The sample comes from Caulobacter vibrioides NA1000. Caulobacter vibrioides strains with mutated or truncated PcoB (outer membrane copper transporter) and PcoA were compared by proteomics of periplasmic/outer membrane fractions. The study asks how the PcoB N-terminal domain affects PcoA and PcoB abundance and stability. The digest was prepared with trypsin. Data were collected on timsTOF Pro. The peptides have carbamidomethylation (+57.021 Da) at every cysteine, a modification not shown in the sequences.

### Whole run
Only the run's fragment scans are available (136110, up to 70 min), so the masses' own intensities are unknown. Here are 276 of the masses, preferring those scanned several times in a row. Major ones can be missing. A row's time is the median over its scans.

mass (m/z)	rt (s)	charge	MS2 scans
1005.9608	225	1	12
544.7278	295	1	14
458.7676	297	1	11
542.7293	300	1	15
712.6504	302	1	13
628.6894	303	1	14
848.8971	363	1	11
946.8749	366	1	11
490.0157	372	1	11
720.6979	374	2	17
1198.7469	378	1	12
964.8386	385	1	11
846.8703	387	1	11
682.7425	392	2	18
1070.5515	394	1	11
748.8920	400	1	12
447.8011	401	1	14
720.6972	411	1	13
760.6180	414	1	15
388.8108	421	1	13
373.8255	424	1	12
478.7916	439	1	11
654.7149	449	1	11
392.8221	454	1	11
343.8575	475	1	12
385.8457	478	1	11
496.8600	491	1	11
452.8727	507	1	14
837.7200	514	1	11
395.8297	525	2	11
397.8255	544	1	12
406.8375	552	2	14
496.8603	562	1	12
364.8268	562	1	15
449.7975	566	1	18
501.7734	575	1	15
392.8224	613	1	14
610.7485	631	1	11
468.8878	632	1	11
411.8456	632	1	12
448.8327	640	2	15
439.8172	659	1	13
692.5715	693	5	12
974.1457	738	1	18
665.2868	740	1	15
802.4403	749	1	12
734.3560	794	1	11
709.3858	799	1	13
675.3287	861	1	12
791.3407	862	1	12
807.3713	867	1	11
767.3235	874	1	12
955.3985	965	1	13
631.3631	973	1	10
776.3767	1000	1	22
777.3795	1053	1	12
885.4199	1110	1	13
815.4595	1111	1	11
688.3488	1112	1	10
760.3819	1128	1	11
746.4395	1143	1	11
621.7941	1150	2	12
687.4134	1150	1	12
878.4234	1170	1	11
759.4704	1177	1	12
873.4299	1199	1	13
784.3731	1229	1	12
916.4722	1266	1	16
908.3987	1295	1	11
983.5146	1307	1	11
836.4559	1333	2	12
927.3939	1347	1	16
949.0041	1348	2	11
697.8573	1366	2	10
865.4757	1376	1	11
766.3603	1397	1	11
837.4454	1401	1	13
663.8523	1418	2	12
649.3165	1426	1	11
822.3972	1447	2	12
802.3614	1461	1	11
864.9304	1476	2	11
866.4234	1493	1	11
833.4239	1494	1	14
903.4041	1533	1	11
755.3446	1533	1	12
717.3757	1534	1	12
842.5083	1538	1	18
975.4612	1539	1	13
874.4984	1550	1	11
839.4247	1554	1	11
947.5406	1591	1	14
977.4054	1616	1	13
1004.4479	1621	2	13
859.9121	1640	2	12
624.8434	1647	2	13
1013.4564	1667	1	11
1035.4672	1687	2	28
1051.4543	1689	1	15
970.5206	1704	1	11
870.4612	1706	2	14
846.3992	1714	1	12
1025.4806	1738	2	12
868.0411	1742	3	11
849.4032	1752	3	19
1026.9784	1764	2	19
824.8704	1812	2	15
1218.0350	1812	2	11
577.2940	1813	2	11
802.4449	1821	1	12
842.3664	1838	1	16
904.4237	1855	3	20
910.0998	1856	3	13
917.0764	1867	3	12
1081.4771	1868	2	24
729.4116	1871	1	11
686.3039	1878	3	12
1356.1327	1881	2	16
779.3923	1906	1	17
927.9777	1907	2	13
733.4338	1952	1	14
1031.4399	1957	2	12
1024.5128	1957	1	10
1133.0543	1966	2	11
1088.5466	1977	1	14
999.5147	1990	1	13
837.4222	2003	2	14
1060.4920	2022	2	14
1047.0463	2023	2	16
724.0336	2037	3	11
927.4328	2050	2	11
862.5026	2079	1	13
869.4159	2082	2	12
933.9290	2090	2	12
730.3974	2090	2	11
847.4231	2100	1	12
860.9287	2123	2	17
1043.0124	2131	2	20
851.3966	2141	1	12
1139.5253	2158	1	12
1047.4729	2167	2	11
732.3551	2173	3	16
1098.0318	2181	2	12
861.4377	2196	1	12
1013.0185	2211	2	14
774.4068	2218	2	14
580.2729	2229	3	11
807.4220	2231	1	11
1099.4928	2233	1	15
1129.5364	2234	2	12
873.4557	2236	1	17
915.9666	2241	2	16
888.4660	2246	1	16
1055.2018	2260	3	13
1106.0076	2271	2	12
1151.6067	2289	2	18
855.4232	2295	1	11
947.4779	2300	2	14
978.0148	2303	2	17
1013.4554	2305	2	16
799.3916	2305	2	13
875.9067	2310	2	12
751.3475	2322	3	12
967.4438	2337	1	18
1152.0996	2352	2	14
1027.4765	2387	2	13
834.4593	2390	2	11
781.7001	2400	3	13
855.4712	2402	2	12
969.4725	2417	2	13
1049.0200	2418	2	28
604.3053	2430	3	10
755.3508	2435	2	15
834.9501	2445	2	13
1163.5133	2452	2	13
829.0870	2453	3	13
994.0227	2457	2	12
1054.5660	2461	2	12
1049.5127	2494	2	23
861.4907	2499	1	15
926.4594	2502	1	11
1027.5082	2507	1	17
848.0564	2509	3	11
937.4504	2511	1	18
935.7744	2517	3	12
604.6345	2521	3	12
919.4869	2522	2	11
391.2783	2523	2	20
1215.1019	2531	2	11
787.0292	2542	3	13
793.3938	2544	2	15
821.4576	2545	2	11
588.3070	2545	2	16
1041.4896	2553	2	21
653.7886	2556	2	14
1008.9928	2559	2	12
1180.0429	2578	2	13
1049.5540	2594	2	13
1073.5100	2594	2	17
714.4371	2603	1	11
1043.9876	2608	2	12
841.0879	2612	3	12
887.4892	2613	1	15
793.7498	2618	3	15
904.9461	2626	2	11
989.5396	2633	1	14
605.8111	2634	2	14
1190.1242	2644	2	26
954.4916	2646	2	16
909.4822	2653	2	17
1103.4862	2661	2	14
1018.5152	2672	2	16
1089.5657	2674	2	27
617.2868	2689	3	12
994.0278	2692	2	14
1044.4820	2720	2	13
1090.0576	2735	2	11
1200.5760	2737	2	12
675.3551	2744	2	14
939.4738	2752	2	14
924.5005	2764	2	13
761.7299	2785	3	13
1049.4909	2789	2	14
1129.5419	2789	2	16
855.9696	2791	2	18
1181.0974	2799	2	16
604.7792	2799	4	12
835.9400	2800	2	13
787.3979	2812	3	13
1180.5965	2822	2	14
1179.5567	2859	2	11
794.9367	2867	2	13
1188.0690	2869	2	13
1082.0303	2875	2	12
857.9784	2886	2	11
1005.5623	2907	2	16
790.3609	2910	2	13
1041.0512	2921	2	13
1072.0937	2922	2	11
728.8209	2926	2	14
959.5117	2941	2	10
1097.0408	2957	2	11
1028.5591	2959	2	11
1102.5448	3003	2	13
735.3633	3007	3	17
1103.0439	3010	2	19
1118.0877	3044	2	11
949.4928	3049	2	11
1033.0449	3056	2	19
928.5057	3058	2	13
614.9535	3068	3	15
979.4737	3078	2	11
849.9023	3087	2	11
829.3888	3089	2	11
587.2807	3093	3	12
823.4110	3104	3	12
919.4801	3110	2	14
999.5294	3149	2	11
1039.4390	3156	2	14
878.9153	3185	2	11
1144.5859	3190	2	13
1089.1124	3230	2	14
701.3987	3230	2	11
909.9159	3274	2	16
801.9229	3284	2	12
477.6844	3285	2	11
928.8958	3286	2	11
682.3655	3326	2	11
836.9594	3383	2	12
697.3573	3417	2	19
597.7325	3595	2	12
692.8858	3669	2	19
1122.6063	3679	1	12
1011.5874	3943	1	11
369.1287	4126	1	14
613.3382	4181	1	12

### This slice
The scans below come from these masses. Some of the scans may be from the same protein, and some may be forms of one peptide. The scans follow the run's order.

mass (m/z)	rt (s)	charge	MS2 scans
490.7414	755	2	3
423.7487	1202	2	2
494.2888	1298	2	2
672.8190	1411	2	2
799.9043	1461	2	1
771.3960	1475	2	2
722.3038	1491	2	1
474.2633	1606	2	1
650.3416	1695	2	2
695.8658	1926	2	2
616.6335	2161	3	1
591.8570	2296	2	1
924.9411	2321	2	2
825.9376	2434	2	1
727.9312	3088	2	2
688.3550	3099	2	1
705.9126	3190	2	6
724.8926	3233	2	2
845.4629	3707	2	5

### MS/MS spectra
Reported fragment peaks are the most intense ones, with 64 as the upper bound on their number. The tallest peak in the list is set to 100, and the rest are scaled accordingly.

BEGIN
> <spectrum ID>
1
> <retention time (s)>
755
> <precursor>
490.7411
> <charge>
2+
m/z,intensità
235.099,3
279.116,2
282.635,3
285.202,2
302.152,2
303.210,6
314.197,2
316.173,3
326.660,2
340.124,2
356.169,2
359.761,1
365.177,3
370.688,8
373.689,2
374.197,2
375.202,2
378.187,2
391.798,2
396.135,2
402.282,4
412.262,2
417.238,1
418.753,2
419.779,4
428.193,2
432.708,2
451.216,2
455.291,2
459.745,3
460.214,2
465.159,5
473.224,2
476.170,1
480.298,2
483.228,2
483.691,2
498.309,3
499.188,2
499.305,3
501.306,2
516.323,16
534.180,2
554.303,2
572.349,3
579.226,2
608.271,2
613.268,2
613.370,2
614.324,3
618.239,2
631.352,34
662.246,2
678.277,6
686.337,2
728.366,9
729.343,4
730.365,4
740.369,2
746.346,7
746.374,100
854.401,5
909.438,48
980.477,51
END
First choice: AYDDNVKR, secure, 99%
Labelled peaks: y6 at 746.374, precursor at 980.477, y7 at 909.438, y5 at 631.352, y4 at 516.323, y6-H2O at 728.366, b6 at 678.277, y2 at 303.210, b4 at 465.159, y6-NH3 at 729.343, y3 at 402.282, y6-NH3++ at 365.177, y5-NH3 at 614.324, y4-H2O at 498.309, y4-NH3 at 499.305, y6++ at 373.689, y2-H2O at 285.202

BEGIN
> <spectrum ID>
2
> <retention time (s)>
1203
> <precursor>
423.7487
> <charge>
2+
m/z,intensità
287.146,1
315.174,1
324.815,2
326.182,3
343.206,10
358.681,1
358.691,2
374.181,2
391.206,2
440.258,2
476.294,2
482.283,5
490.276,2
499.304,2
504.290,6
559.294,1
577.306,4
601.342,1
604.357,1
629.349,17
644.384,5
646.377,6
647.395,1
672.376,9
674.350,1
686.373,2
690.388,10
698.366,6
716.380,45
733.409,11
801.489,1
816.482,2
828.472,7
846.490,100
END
First choice: ISFRPAR, secure, 99%
Labelled peaks: precursor at 846.490, y6-NH3 at 716.380, y5-NH3 at 629.349, y6 at 733.409, y3 at 343.206, b6 at 672.376, y5 at 646.377, b4 at 504.290, a6 at 644.384, y4-NH3 at 482.283, y3-NH3 at 326.182, internal SFR at 391.206, a4 at 476.294, y6-NH3++ at 358.691, y4 at 499.304, y5-NH3++ at 315.174, b5 at 601.342

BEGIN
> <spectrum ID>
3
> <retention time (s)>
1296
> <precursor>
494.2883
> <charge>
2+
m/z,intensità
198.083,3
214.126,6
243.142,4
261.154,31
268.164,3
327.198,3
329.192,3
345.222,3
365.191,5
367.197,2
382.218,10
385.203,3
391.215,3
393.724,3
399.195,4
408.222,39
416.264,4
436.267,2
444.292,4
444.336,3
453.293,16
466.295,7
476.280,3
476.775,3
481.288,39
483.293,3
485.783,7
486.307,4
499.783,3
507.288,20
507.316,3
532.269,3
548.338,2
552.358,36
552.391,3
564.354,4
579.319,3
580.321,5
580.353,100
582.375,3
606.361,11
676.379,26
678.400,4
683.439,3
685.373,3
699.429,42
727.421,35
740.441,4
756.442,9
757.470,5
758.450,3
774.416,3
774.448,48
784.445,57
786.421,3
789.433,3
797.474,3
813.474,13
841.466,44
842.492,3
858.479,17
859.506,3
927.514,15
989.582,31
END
First choice: GRPAVVFGGK, secure, 99%
Labelled peaks: b6 at 580.353, b8 at 784.445, y8 at 774.448, b9 at 841.466, a7 at 699.429, b5 at 481.288, y4 at 408.222, a6 at 552.358, b7 at 727.421, y3 at 261.154, y5 at 507.288, a5 at 453.293, a9 at 813.474, y6 at 606.361, b4 at 382.218, a8 at 756.442, b2 at 214.126, b4-NH3 at 365.191, y3-H2O at 243.142, internal PAV at 268.164

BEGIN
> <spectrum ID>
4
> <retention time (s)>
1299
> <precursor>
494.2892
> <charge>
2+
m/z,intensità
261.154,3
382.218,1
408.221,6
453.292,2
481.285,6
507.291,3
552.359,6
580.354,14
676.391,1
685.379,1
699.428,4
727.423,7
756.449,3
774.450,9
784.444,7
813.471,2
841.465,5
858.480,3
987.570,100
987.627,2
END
Same precursor as scan 3 and at about the same time. The peaks in common include that scan's b6, b7, b8, b9, y3, y4, y5 and y8.
First choice: GRPAVVFGGK, secure, 99%
Labelled peaks: precursor at 987.570, b6 at 580.354, y8 at 774.450, b7 at 727.423, b8 at 784.444, b5 at 481.285, a6 at 552.359, y4 at 408.221, b9 at 841.465, a7 at 699.428, y3 at 261.154, a8 at 756.449, y5 at 507.291, a9 at 813.471, a5 at 453.292, b4 at 382.218

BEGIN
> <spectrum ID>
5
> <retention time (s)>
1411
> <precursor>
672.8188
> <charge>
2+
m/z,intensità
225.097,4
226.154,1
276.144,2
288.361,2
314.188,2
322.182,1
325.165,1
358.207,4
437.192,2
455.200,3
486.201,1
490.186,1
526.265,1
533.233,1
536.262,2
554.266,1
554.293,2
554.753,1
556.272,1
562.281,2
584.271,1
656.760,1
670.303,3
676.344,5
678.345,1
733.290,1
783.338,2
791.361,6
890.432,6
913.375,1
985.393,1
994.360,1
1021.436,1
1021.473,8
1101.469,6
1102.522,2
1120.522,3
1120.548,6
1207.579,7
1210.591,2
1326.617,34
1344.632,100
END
First choice: HSVMVDNFGNPK, secure, 99%
Labelled peaks: precursor at 1344.632, y9 at 1021.473, y11 at 1207.579, y8 at 890.432, y7 at 791.361, y10 at 1120.548, b10 at 1101.469, y6 at 676.344, y3 at 358.207, b2 at 225.097, b4 at 455.200, b5-H2O at 536.262, y10-H2O at 1102.522, b7 at 783.338, b4-H2O at 437.192, b5 at 554.266, y2-H2O at 226.154, b8-NH3 at 913.375

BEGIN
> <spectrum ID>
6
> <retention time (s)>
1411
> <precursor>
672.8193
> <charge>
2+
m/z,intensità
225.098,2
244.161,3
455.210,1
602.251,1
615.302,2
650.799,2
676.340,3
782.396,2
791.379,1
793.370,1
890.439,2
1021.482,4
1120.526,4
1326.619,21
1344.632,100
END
Same precursor as scan 5 and at about the same time. Recurring here: that scan's b2, b4, y6, y7, y8, y9 and y10.
First choice: HSVMVDNFGNPK, probable, 90%
Labelled peaks: precursor at 1344.632, y9 at 1021.482, y10 at 1120.526, y6 at 676.340, y2 at 244.161, y8 at 890.439, b2 at 225.098, b4 at 455.210, y7 at 791.379

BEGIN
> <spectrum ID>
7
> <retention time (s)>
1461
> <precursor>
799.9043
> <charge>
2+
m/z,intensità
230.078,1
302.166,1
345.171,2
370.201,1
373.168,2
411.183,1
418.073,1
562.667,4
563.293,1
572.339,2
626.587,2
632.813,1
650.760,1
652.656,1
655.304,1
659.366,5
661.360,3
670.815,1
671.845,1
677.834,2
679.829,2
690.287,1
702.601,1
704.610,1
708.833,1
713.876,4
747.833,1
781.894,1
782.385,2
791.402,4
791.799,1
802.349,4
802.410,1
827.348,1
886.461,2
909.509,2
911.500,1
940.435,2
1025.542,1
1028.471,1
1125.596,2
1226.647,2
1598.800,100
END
First choice: GDSITTDHISPAGSIK, probable, 90%
Labelled peaks: precursor at 1598.800, y7 at 659.366, y14++ at 713.876, precursor-NH3++ at 791.402, y13-H2O++ at 661.360, y11 at 1125.596, y9 at 909.509, y6 at 572.339, y12 at 1226.647, b9 at 940.435, b4 at 373.168, y11++ at 563.293, b7 at 690.287, b8 at 827.348

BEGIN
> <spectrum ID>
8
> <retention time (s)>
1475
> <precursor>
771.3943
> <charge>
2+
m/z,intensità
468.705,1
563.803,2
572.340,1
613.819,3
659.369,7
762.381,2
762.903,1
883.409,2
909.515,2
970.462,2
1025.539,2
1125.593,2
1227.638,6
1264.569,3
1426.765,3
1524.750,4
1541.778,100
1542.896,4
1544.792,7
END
Relative to scan 7, the neutral mass is about 57.02 Da lighter. The peaks in common include that scan's y6, y7, y9 and y11. Moved by the same mass: scan 7's b9 to 883.409 (b8 here).
First choice: DSITTDHISPAGSIK, probable, 90%
Labelled peaks: precursor at 1541.778, y7 at 659.369, y14 at 1426.765, y12++ at 613.819, b13-H2O at 1264.569, b8 at 883.409, y9 at 909.515, b9 at 970.462, precursor-H2O++ at 762.381, y11 at 1125.593, y6 at 572.340

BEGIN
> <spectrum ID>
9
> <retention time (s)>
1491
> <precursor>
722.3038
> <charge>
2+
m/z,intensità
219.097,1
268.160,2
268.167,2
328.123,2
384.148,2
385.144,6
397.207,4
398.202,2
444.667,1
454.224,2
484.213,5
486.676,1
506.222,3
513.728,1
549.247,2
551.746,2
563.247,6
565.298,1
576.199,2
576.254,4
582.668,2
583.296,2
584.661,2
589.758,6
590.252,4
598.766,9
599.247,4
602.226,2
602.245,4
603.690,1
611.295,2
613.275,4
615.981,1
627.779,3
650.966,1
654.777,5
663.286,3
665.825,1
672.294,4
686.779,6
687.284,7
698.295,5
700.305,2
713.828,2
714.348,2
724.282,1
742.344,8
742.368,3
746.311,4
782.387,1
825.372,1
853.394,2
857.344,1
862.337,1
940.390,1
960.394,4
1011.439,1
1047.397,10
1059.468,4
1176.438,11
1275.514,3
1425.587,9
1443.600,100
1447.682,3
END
First choice: APVEGEDFDVGHGD, secure, 99%
Labelled peaks: precursor at 1443.600, y11 at 1176.438, y10 at 1047.397, y13++ iso1 at 687.284, y13++ at 686.779, y4 at 385.144, b7 at 698.295, y5 at 484.213, b4 at 397.207, y6 at 599.247, b10 at 1059.468, y7 at 746.311, b9 at 960.394, y12 at 1275.514, b3 at 268.167, b5 at 454.224, y3 at 328.123

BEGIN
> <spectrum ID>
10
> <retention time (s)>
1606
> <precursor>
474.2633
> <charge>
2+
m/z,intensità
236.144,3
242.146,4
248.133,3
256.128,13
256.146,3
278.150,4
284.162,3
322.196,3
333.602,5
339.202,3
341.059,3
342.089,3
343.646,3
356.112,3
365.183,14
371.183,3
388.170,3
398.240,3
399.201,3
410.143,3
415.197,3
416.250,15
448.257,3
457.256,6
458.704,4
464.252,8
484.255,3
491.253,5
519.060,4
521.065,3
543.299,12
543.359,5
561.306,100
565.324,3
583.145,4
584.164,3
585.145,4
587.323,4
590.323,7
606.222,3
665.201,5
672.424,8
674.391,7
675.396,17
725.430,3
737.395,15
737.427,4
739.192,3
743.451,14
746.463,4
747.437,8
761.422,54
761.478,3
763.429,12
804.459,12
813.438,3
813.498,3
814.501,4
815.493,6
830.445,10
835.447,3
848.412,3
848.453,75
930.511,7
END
First choice: VSSLPVSMK, secure, 99%
Labelled peaks: y5 at 561.306, y8 at 848.453, y7 at 761.422, y3 at 365.183, b3-H2O at 256.128, y5-H2O at 543.299, y8-H2O at 830.445, y4 at 464.252, y6 at 674.391, y2 at 278.150, internal PVS at 284.162, internal PVSM at 415.197

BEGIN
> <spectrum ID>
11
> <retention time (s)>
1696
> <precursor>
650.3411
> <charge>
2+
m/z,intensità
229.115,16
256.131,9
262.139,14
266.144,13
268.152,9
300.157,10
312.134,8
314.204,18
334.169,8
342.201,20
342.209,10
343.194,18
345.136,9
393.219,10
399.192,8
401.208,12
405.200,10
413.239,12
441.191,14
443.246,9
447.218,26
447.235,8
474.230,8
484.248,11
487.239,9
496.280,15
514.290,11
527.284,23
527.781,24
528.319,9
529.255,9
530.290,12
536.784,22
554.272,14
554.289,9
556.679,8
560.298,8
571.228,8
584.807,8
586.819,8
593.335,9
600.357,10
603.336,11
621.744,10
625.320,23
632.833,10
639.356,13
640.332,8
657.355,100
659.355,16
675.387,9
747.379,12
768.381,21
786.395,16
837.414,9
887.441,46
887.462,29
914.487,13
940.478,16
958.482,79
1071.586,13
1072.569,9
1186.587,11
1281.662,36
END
First choice: IDLATQ(deam)PIGQDK, secure, 99%
Labelled peaks: y6 at 657.355, y9 at 958.482, y8 at 887.441, y4 at 447.218, y10-NH3++ at 527.781, y10-H2O++ at 527.284, b6-H2O at 625.320, y7-H2O at 768.381, b3 at 342.201, a3 at 314.204, y7 at 786.395, y9-H2O at 940.478, b2 at 229.115, b5-H2O at 496.280, y2 at 262.139, y6-H2O at 639.356, b4 at 413.239, b5 at 514.290, y11 at 1186.587, y5 at 560.298, y6-NH3 at 640.332

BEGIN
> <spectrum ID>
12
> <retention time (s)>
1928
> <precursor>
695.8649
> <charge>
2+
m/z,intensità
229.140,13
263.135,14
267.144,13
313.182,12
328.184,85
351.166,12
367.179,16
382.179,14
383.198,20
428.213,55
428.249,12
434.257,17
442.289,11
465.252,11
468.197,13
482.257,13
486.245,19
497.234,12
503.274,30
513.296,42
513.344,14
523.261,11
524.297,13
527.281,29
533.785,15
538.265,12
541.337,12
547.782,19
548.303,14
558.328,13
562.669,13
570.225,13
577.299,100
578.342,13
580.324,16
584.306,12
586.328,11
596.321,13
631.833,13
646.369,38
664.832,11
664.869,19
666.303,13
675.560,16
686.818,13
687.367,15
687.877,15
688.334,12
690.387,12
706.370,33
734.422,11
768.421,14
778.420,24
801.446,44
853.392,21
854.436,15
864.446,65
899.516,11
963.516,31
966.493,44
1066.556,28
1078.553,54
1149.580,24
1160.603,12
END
First choice: AGLADVSSLPVSM(ox)K, secure, 99%
Labelled peaks: y5 at 577.299, y8 at 864.446, b5 at 428.213, y10 at 1078.553, y9 at 963.516, b6 at 527.281, y11 at 1149.580, y9++ at 482.257, y12++ at 631.833, b4 at 313.182, y6 at 690.387, y9-CH4SO at 899.516

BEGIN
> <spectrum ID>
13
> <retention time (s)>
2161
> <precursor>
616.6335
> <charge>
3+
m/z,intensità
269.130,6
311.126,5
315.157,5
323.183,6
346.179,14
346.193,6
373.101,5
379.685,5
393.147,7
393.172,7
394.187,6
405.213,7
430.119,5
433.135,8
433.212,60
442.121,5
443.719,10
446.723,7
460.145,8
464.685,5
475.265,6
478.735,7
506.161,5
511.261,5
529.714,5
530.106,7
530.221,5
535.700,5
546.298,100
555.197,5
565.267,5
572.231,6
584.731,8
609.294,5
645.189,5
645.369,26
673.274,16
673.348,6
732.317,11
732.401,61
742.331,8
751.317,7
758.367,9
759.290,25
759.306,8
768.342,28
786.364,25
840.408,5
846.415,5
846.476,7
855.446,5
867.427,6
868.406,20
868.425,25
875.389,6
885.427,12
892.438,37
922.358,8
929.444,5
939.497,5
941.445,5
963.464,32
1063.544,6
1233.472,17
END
First choice: TINDNDLVACSVLSGNR, secure, 99%
Labelled peaks: y5 at 546.298, y7 at 732.401, y4 at 433.212, y8 at 892.438, y9 at 963.464, b7-H2O at 768.342, y6 at 645.369, b7 at 786.364, b8-NH3 at 868.406, b6 at 673.274, y3 at 346.179, b8 at 885.427, a7 at 758.367, y8++ at 446.723, b8-H2O at 867.427, y6++ at 323.183, y8-NH3 at 875.389

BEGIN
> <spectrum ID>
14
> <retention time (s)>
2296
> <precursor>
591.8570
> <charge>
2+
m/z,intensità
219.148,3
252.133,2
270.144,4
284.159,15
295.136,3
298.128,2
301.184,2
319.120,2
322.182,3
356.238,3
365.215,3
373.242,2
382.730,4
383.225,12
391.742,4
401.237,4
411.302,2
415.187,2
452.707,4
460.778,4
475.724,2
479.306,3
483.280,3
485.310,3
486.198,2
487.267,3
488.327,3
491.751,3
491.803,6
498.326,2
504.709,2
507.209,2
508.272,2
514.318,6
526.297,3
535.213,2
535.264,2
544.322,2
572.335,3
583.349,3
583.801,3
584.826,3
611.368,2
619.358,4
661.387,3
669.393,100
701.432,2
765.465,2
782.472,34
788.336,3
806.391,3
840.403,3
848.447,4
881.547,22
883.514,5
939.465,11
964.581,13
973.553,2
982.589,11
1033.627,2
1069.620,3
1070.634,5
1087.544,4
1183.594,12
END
First choice: LSTVLPSLAGPK, secure, 99%
Labelled peaks: y7 at 669.393, y8 at 782.472, y9 at 881.547, b3-H2O at 284.159, y10-H2O at 964.581, b4-H2O at 383.225, y10 at 982.589, b5 at 514.318, y10++ at 491.803, b4 at 401.237, y8-H2O++ at 382.730, y8++ at 391.742, y11 at 1069.620, y6 at 572.335, y5 at 485.310, y10-NH3++ at 483.280, precursor-NH3++ at 583.349, a4 at 373.242, y8-NH3 at 765.465, y3 at 301.184, b6 at 611.368

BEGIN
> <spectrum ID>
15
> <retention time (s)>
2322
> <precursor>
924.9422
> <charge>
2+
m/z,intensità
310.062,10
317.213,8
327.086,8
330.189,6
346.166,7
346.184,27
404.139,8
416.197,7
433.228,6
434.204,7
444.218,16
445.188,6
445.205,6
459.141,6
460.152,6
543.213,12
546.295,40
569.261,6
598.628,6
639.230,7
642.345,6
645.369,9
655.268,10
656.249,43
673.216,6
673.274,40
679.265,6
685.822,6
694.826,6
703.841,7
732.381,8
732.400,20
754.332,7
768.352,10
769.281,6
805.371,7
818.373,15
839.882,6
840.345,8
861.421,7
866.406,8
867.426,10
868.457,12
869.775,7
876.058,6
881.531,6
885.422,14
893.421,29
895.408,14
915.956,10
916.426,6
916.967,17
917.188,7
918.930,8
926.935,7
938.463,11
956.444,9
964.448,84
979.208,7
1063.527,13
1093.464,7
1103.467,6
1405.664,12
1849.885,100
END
First choice: unknown

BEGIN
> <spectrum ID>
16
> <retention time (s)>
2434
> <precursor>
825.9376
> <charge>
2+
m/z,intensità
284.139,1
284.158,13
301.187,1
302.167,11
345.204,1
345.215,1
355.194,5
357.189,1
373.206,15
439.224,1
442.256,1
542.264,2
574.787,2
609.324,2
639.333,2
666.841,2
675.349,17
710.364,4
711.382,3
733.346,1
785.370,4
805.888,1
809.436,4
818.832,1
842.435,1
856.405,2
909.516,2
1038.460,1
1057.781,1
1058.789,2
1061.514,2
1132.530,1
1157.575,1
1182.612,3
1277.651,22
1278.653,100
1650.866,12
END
First choice: TSLAPGSQ(deam)VVTDYLAK, favoured, 75%; or TSLAPGSQVVTDYLAK with an M+1 precursor, outside chance, 10%; or anything else, outside chance, 15%
Labelled peaks, taking the likeliest candidate: y12 at 1278.653, y13++ at 675.349, b4 at 373.206, b3-H2O at 284.158, b3 at 302.167, b4-H2O at 355.194, y6 at 710.364, y7 at 809.436, y13-NH3++ at 666.841, y5 at 609.324, b9 at 842.435, b12 at 1157.575

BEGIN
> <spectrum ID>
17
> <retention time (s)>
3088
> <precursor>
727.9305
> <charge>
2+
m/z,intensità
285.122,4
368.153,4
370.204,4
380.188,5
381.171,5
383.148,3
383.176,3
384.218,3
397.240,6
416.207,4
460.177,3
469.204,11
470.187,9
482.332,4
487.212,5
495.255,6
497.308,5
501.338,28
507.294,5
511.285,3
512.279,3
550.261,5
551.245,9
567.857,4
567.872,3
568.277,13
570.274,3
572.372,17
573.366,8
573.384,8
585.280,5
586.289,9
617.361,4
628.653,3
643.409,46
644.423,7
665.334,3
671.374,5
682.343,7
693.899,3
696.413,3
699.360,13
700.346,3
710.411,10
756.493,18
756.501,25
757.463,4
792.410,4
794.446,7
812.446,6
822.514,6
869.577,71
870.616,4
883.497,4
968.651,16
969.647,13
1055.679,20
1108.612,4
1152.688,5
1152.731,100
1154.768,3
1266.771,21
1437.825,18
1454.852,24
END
First choice: TSNPSVLIAAGLLAK, secure, 99%
Labelled peaks: y12 at 1152.731, y9 at 869.577, y7 at 643.409, y5 at 501.338, y8 at 756.501, precursor at 1454.852, y13 at 1266.771, y11 at 1055.679, y6 at 572.372, y10 at 968.651, b6-H2O at 568.277, b7 at 699.360, y10 iso1 at 969.647, b5-H2O at 469.204, b6 at 586.289, b5-NH3 at 470.187, b7-NH3 at 682.343, b8-H2O at 794.446, b8 at 812.446, internal PSVL at 397.240, b5 at 487.212, a7 at 671.374, b9 at 883.497, b3-H2O at 285.122, y12-H2O++ at 567.872

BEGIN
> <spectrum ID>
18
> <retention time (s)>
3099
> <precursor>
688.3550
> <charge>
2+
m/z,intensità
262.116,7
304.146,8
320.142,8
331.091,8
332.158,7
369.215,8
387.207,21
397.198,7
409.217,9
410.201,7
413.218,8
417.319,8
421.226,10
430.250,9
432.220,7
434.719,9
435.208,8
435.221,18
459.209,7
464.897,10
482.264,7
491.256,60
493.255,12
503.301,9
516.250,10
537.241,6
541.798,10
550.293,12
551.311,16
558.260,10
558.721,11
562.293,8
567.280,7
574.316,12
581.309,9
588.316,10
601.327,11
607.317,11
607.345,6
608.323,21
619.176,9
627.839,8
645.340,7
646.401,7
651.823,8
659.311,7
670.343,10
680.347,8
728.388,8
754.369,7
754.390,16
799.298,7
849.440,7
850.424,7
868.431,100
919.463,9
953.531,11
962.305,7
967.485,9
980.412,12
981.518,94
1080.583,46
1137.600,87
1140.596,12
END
First choice: HLDALGFNLVGYG, secure, 99%
Labelled peaks: b8 at 868.431, b9 at 981.518, b11 at 1137.600, b9++ at 491.256, b10 at 1080.583, b7 at 754.390, b5 at 550.293, b6 at 607.317, b8++ at 434.719, b9-H2O++ at 482.264, internal FN at 262.116, internal LGFN at 432.220, b8-H2O at 850.424

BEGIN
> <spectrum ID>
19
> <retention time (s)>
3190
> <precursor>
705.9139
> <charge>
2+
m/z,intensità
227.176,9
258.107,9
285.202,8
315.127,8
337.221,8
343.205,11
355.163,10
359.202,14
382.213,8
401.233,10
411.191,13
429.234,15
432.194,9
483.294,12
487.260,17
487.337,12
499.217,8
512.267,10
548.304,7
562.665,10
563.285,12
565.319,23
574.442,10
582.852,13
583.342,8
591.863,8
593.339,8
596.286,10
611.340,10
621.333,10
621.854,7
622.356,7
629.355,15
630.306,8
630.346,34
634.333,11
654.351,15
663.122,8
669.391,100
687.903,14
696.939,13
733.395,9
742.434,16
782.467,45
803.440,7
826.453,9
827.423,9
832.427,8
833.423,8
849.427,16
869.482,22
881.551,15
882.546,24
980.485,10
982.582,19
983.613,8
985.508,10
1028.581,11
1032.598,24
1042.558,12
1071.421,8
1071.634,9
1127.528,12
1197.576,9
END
Against scan 14, this peptide measures about 228.11 Da heavier. Shared peaks include scan 14's y7, y8, y9 and y10. Shifted by that mass: scan 14's b4 to 629.355 (b6 here), b5 to 742.434 (b7 here).
First choice: LDLSTVLPSLAGPK, probable, 85%; or anything else, outside chance, 15%
Labelled peaks: y7 at 669.391, y8 at 782.467, y10 at 982.582, b7 at 742.434, y9 at 881.551, b4 at 429.234, b6 at 629.355, y12-H2O++ at 582.852, y10-NH3++ at 483.294, b6-H2O at 611.340, b5-H2O at 512.267, y12++ at 591.863, y12-NH3++ at 583.342

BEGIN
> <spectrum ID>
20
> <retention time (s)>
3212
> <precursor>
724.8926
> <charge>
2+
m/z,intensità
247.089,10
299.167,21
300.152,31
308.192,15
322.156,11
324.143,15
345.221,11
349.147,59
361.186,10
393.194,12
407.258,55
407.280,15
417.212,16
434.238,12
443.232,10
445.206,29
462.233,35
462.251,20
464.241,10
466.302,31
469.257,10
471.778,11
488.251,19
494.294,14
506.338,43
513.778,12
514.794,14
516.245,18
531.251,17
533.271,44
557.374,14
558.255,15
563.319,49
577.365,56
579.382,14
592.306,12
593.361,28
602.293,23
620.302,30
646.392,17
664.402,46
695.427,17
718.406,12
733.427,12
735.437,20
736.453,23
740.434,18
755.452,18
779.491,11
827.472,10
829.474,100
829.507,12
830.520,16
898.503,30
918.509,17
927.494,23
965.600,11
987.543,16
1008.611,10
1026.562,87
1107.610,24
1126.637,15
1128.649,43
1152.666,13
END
First choice: ANYLASPPLVVAYA, probable, 90%
Labelled peaks: y8 at 829.474, b10 at 1026.562, b3 at 349.147, internal PPLVVA at 577.365, b5 at 533.271, b4 at 462.233, y9-H2O at 898.503, b6 at 620.302, b4-NH3 at 445.206, b11-H2O at 1107.610, b9 at 927.494, b6-H2O at 602.293, b5-NH3 at 516.245, y10 at 987.543, a4 at 434.238, a6 at 592.306

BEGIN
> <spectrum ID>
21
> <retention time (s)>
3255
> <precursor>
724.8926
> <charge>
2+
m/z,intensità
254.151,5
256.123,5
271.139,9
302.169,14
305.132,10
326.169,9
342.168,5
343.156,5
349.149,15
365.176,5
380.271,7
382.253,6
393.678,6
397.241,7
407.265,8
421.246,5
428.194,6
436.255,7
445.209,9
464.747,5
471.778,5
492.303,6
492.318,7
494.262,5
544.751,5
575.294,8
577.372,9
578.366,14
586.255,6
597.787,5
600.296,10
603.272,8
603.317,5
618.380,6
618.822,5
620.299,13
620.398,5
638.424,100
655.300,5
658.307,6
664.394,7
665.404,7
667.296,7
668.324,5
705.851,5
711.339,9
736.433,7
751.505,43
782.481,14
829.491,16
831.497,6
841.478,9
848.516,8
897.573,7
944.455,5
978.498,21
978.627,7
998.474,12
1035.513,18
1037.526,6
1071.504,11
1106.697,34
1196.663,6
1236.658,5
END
The same precursor as scan 20. Shared peaks include that scan's b3, b6 and y8.
First choice: ANYLASPPLVVAYA, uncertain, 60%; or anything else, uncertain, 40%
Labelled peaks: y8 at 829.491, b3 at 349.149, b6 at 620.299, b4-NH3 at 445.209, b6-NH3 at 603.272, b12 at 1196.663

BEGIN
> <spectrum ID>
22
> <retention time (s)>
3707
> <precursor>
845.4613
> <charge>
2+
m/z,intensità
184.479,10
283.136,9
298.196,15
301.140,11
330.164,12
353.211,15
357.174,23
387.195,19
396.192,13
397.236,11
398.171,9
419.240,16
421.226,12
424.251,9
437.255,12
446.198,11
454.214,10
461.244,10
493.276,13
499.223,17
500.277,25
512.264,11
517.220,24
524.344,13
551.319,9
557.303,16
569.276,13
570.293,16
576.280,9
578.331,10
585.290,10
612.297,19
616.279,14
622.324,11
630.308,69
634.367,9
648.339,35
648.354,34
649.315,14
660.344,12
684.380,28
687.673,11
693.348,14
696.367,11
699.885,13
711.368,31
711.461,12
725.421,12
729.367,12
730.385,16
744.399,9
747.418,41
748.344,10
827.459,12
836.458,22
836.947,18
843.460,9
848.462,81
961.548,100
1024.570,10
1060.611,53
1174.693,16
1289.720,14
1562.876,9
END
First choice: GATATDLVLTVTQMLR, probable, 90%
Labelled peaks: y8 at 961.548, y7 at 848.462, b7 at 630.308, y9 at 1060.611, y6 at 747.418, y5 at 648.354, b8-H2O at 711.368, b6 at 517.220, precursor-H2O++ at 836.458, b7-H2O at 612.297, precursor-NH3++ at 836.947, b6-H2O at 499.223, y3 at 419.240, y6-NH3 at 730.385, internal TDL at 330.164, b8 at 729.367, b11-H2O at 1024.570, b4-H2O at 283.136

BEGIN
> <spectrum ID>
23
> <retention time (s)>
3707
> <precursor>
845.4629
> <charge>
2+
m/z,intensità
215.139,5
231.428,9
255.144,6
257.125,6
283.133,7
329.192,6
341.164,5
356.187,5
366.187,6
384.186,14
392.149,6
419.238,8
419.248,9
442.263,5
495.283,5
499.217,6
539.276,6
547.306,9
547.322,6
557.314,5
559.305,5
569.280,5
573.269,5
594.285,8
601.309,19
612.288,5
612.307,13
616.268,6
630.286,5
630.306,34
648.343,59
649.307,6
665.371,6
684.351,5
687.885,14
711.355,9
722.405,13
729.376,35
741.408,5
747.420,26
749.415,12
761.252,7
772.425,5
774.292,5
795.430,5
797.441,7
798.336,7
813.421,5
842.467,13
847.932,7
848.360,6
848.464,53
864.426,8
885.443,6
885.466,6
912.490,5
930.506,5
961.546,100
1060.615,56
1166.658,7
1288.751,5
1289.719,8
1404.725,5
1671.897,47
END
Same precursor as scan 22 and at about the same time. The peaks in common include scan 22's b7, b8, y3, y5, y6, y7, y8 and y9.
First choice: GATATDLVLTVTQMLR, secure, 99%
Labelled peaks: y8 at 961.546, y5 at 648.343, y9 at 1060.615, y7 at 848.464, b8 at 729.376, b7 at 630.306, y6 at 747.420, b5-H2O at 384.186, y13-NH3++ at 722.405, b9 at 842.467, b7-H2O at 612.307, y3 at 419.248, y4 at 547.306, b8-H2O at 711.355, b6-H2O at 499.217, y14-H2O++ at 772.425, y11 at 1288.751, internal LT at 215.139

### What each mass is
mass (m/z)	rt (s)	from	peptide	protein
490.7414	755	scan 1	AYDDNVKR	acnA
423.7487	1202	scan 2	ISFRPAR	acnA
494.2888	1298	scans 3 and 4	GRPAVVFGGK	acnA
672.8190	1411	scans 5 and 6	HSVMVDNFGNPK	acnA
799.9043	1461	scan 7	GDSITTDHISPAGSIK	acnA
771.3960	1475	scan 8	DSITTDHISPAGSIK	acnA
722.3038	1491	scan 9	APVEGEDFDVGHGD	acnA
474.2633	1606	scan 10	VSSLPVSMK	acnA
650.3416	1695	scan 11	IDLATQ(deam)PIGQDK	acnA
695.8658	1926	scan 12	AGLADVSSLPVSM(ox)K	acnA
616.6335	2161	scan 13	TINDNDLVACSVLSGNR	acnA
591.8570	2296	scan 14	LSTVLPSLAGPK	acnA
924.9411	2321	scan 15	unknown	-
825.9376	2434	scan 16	TSLAPGSQ(deam)VVTDYLAK (uncertain)	acnA
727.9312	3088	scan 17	TSNPSVLIAAGLLAK	acnA
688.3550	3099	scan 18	HLDALGFNLVGYG	acnA
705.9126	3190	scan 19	LDLSTVLPSLAGPK	acnA
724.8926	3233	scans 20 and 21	ANYLASPPLVVAYA	acnA
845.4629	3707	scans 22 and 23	GATATDLVLTVTQMLR	acnA

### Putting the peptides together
- Scans 1, 2, 3, 4, 5, 6, 7, 8, 9, 10, 11, 12, 13, 14, 16, 17, 18, 19, 20, 22 and 23: 18 peptides of Aconitate hydratase (acnA, A0A0H3CE29). These scans cover residues 31-44, 81-87, 131-150, 263-278, 368-381, 414-427, 439-453, 468-483, 489-501, 519-535, 547-560, 567-578, 671-686 and 763-772 of its 895 residues. Scan 21 may belong here too.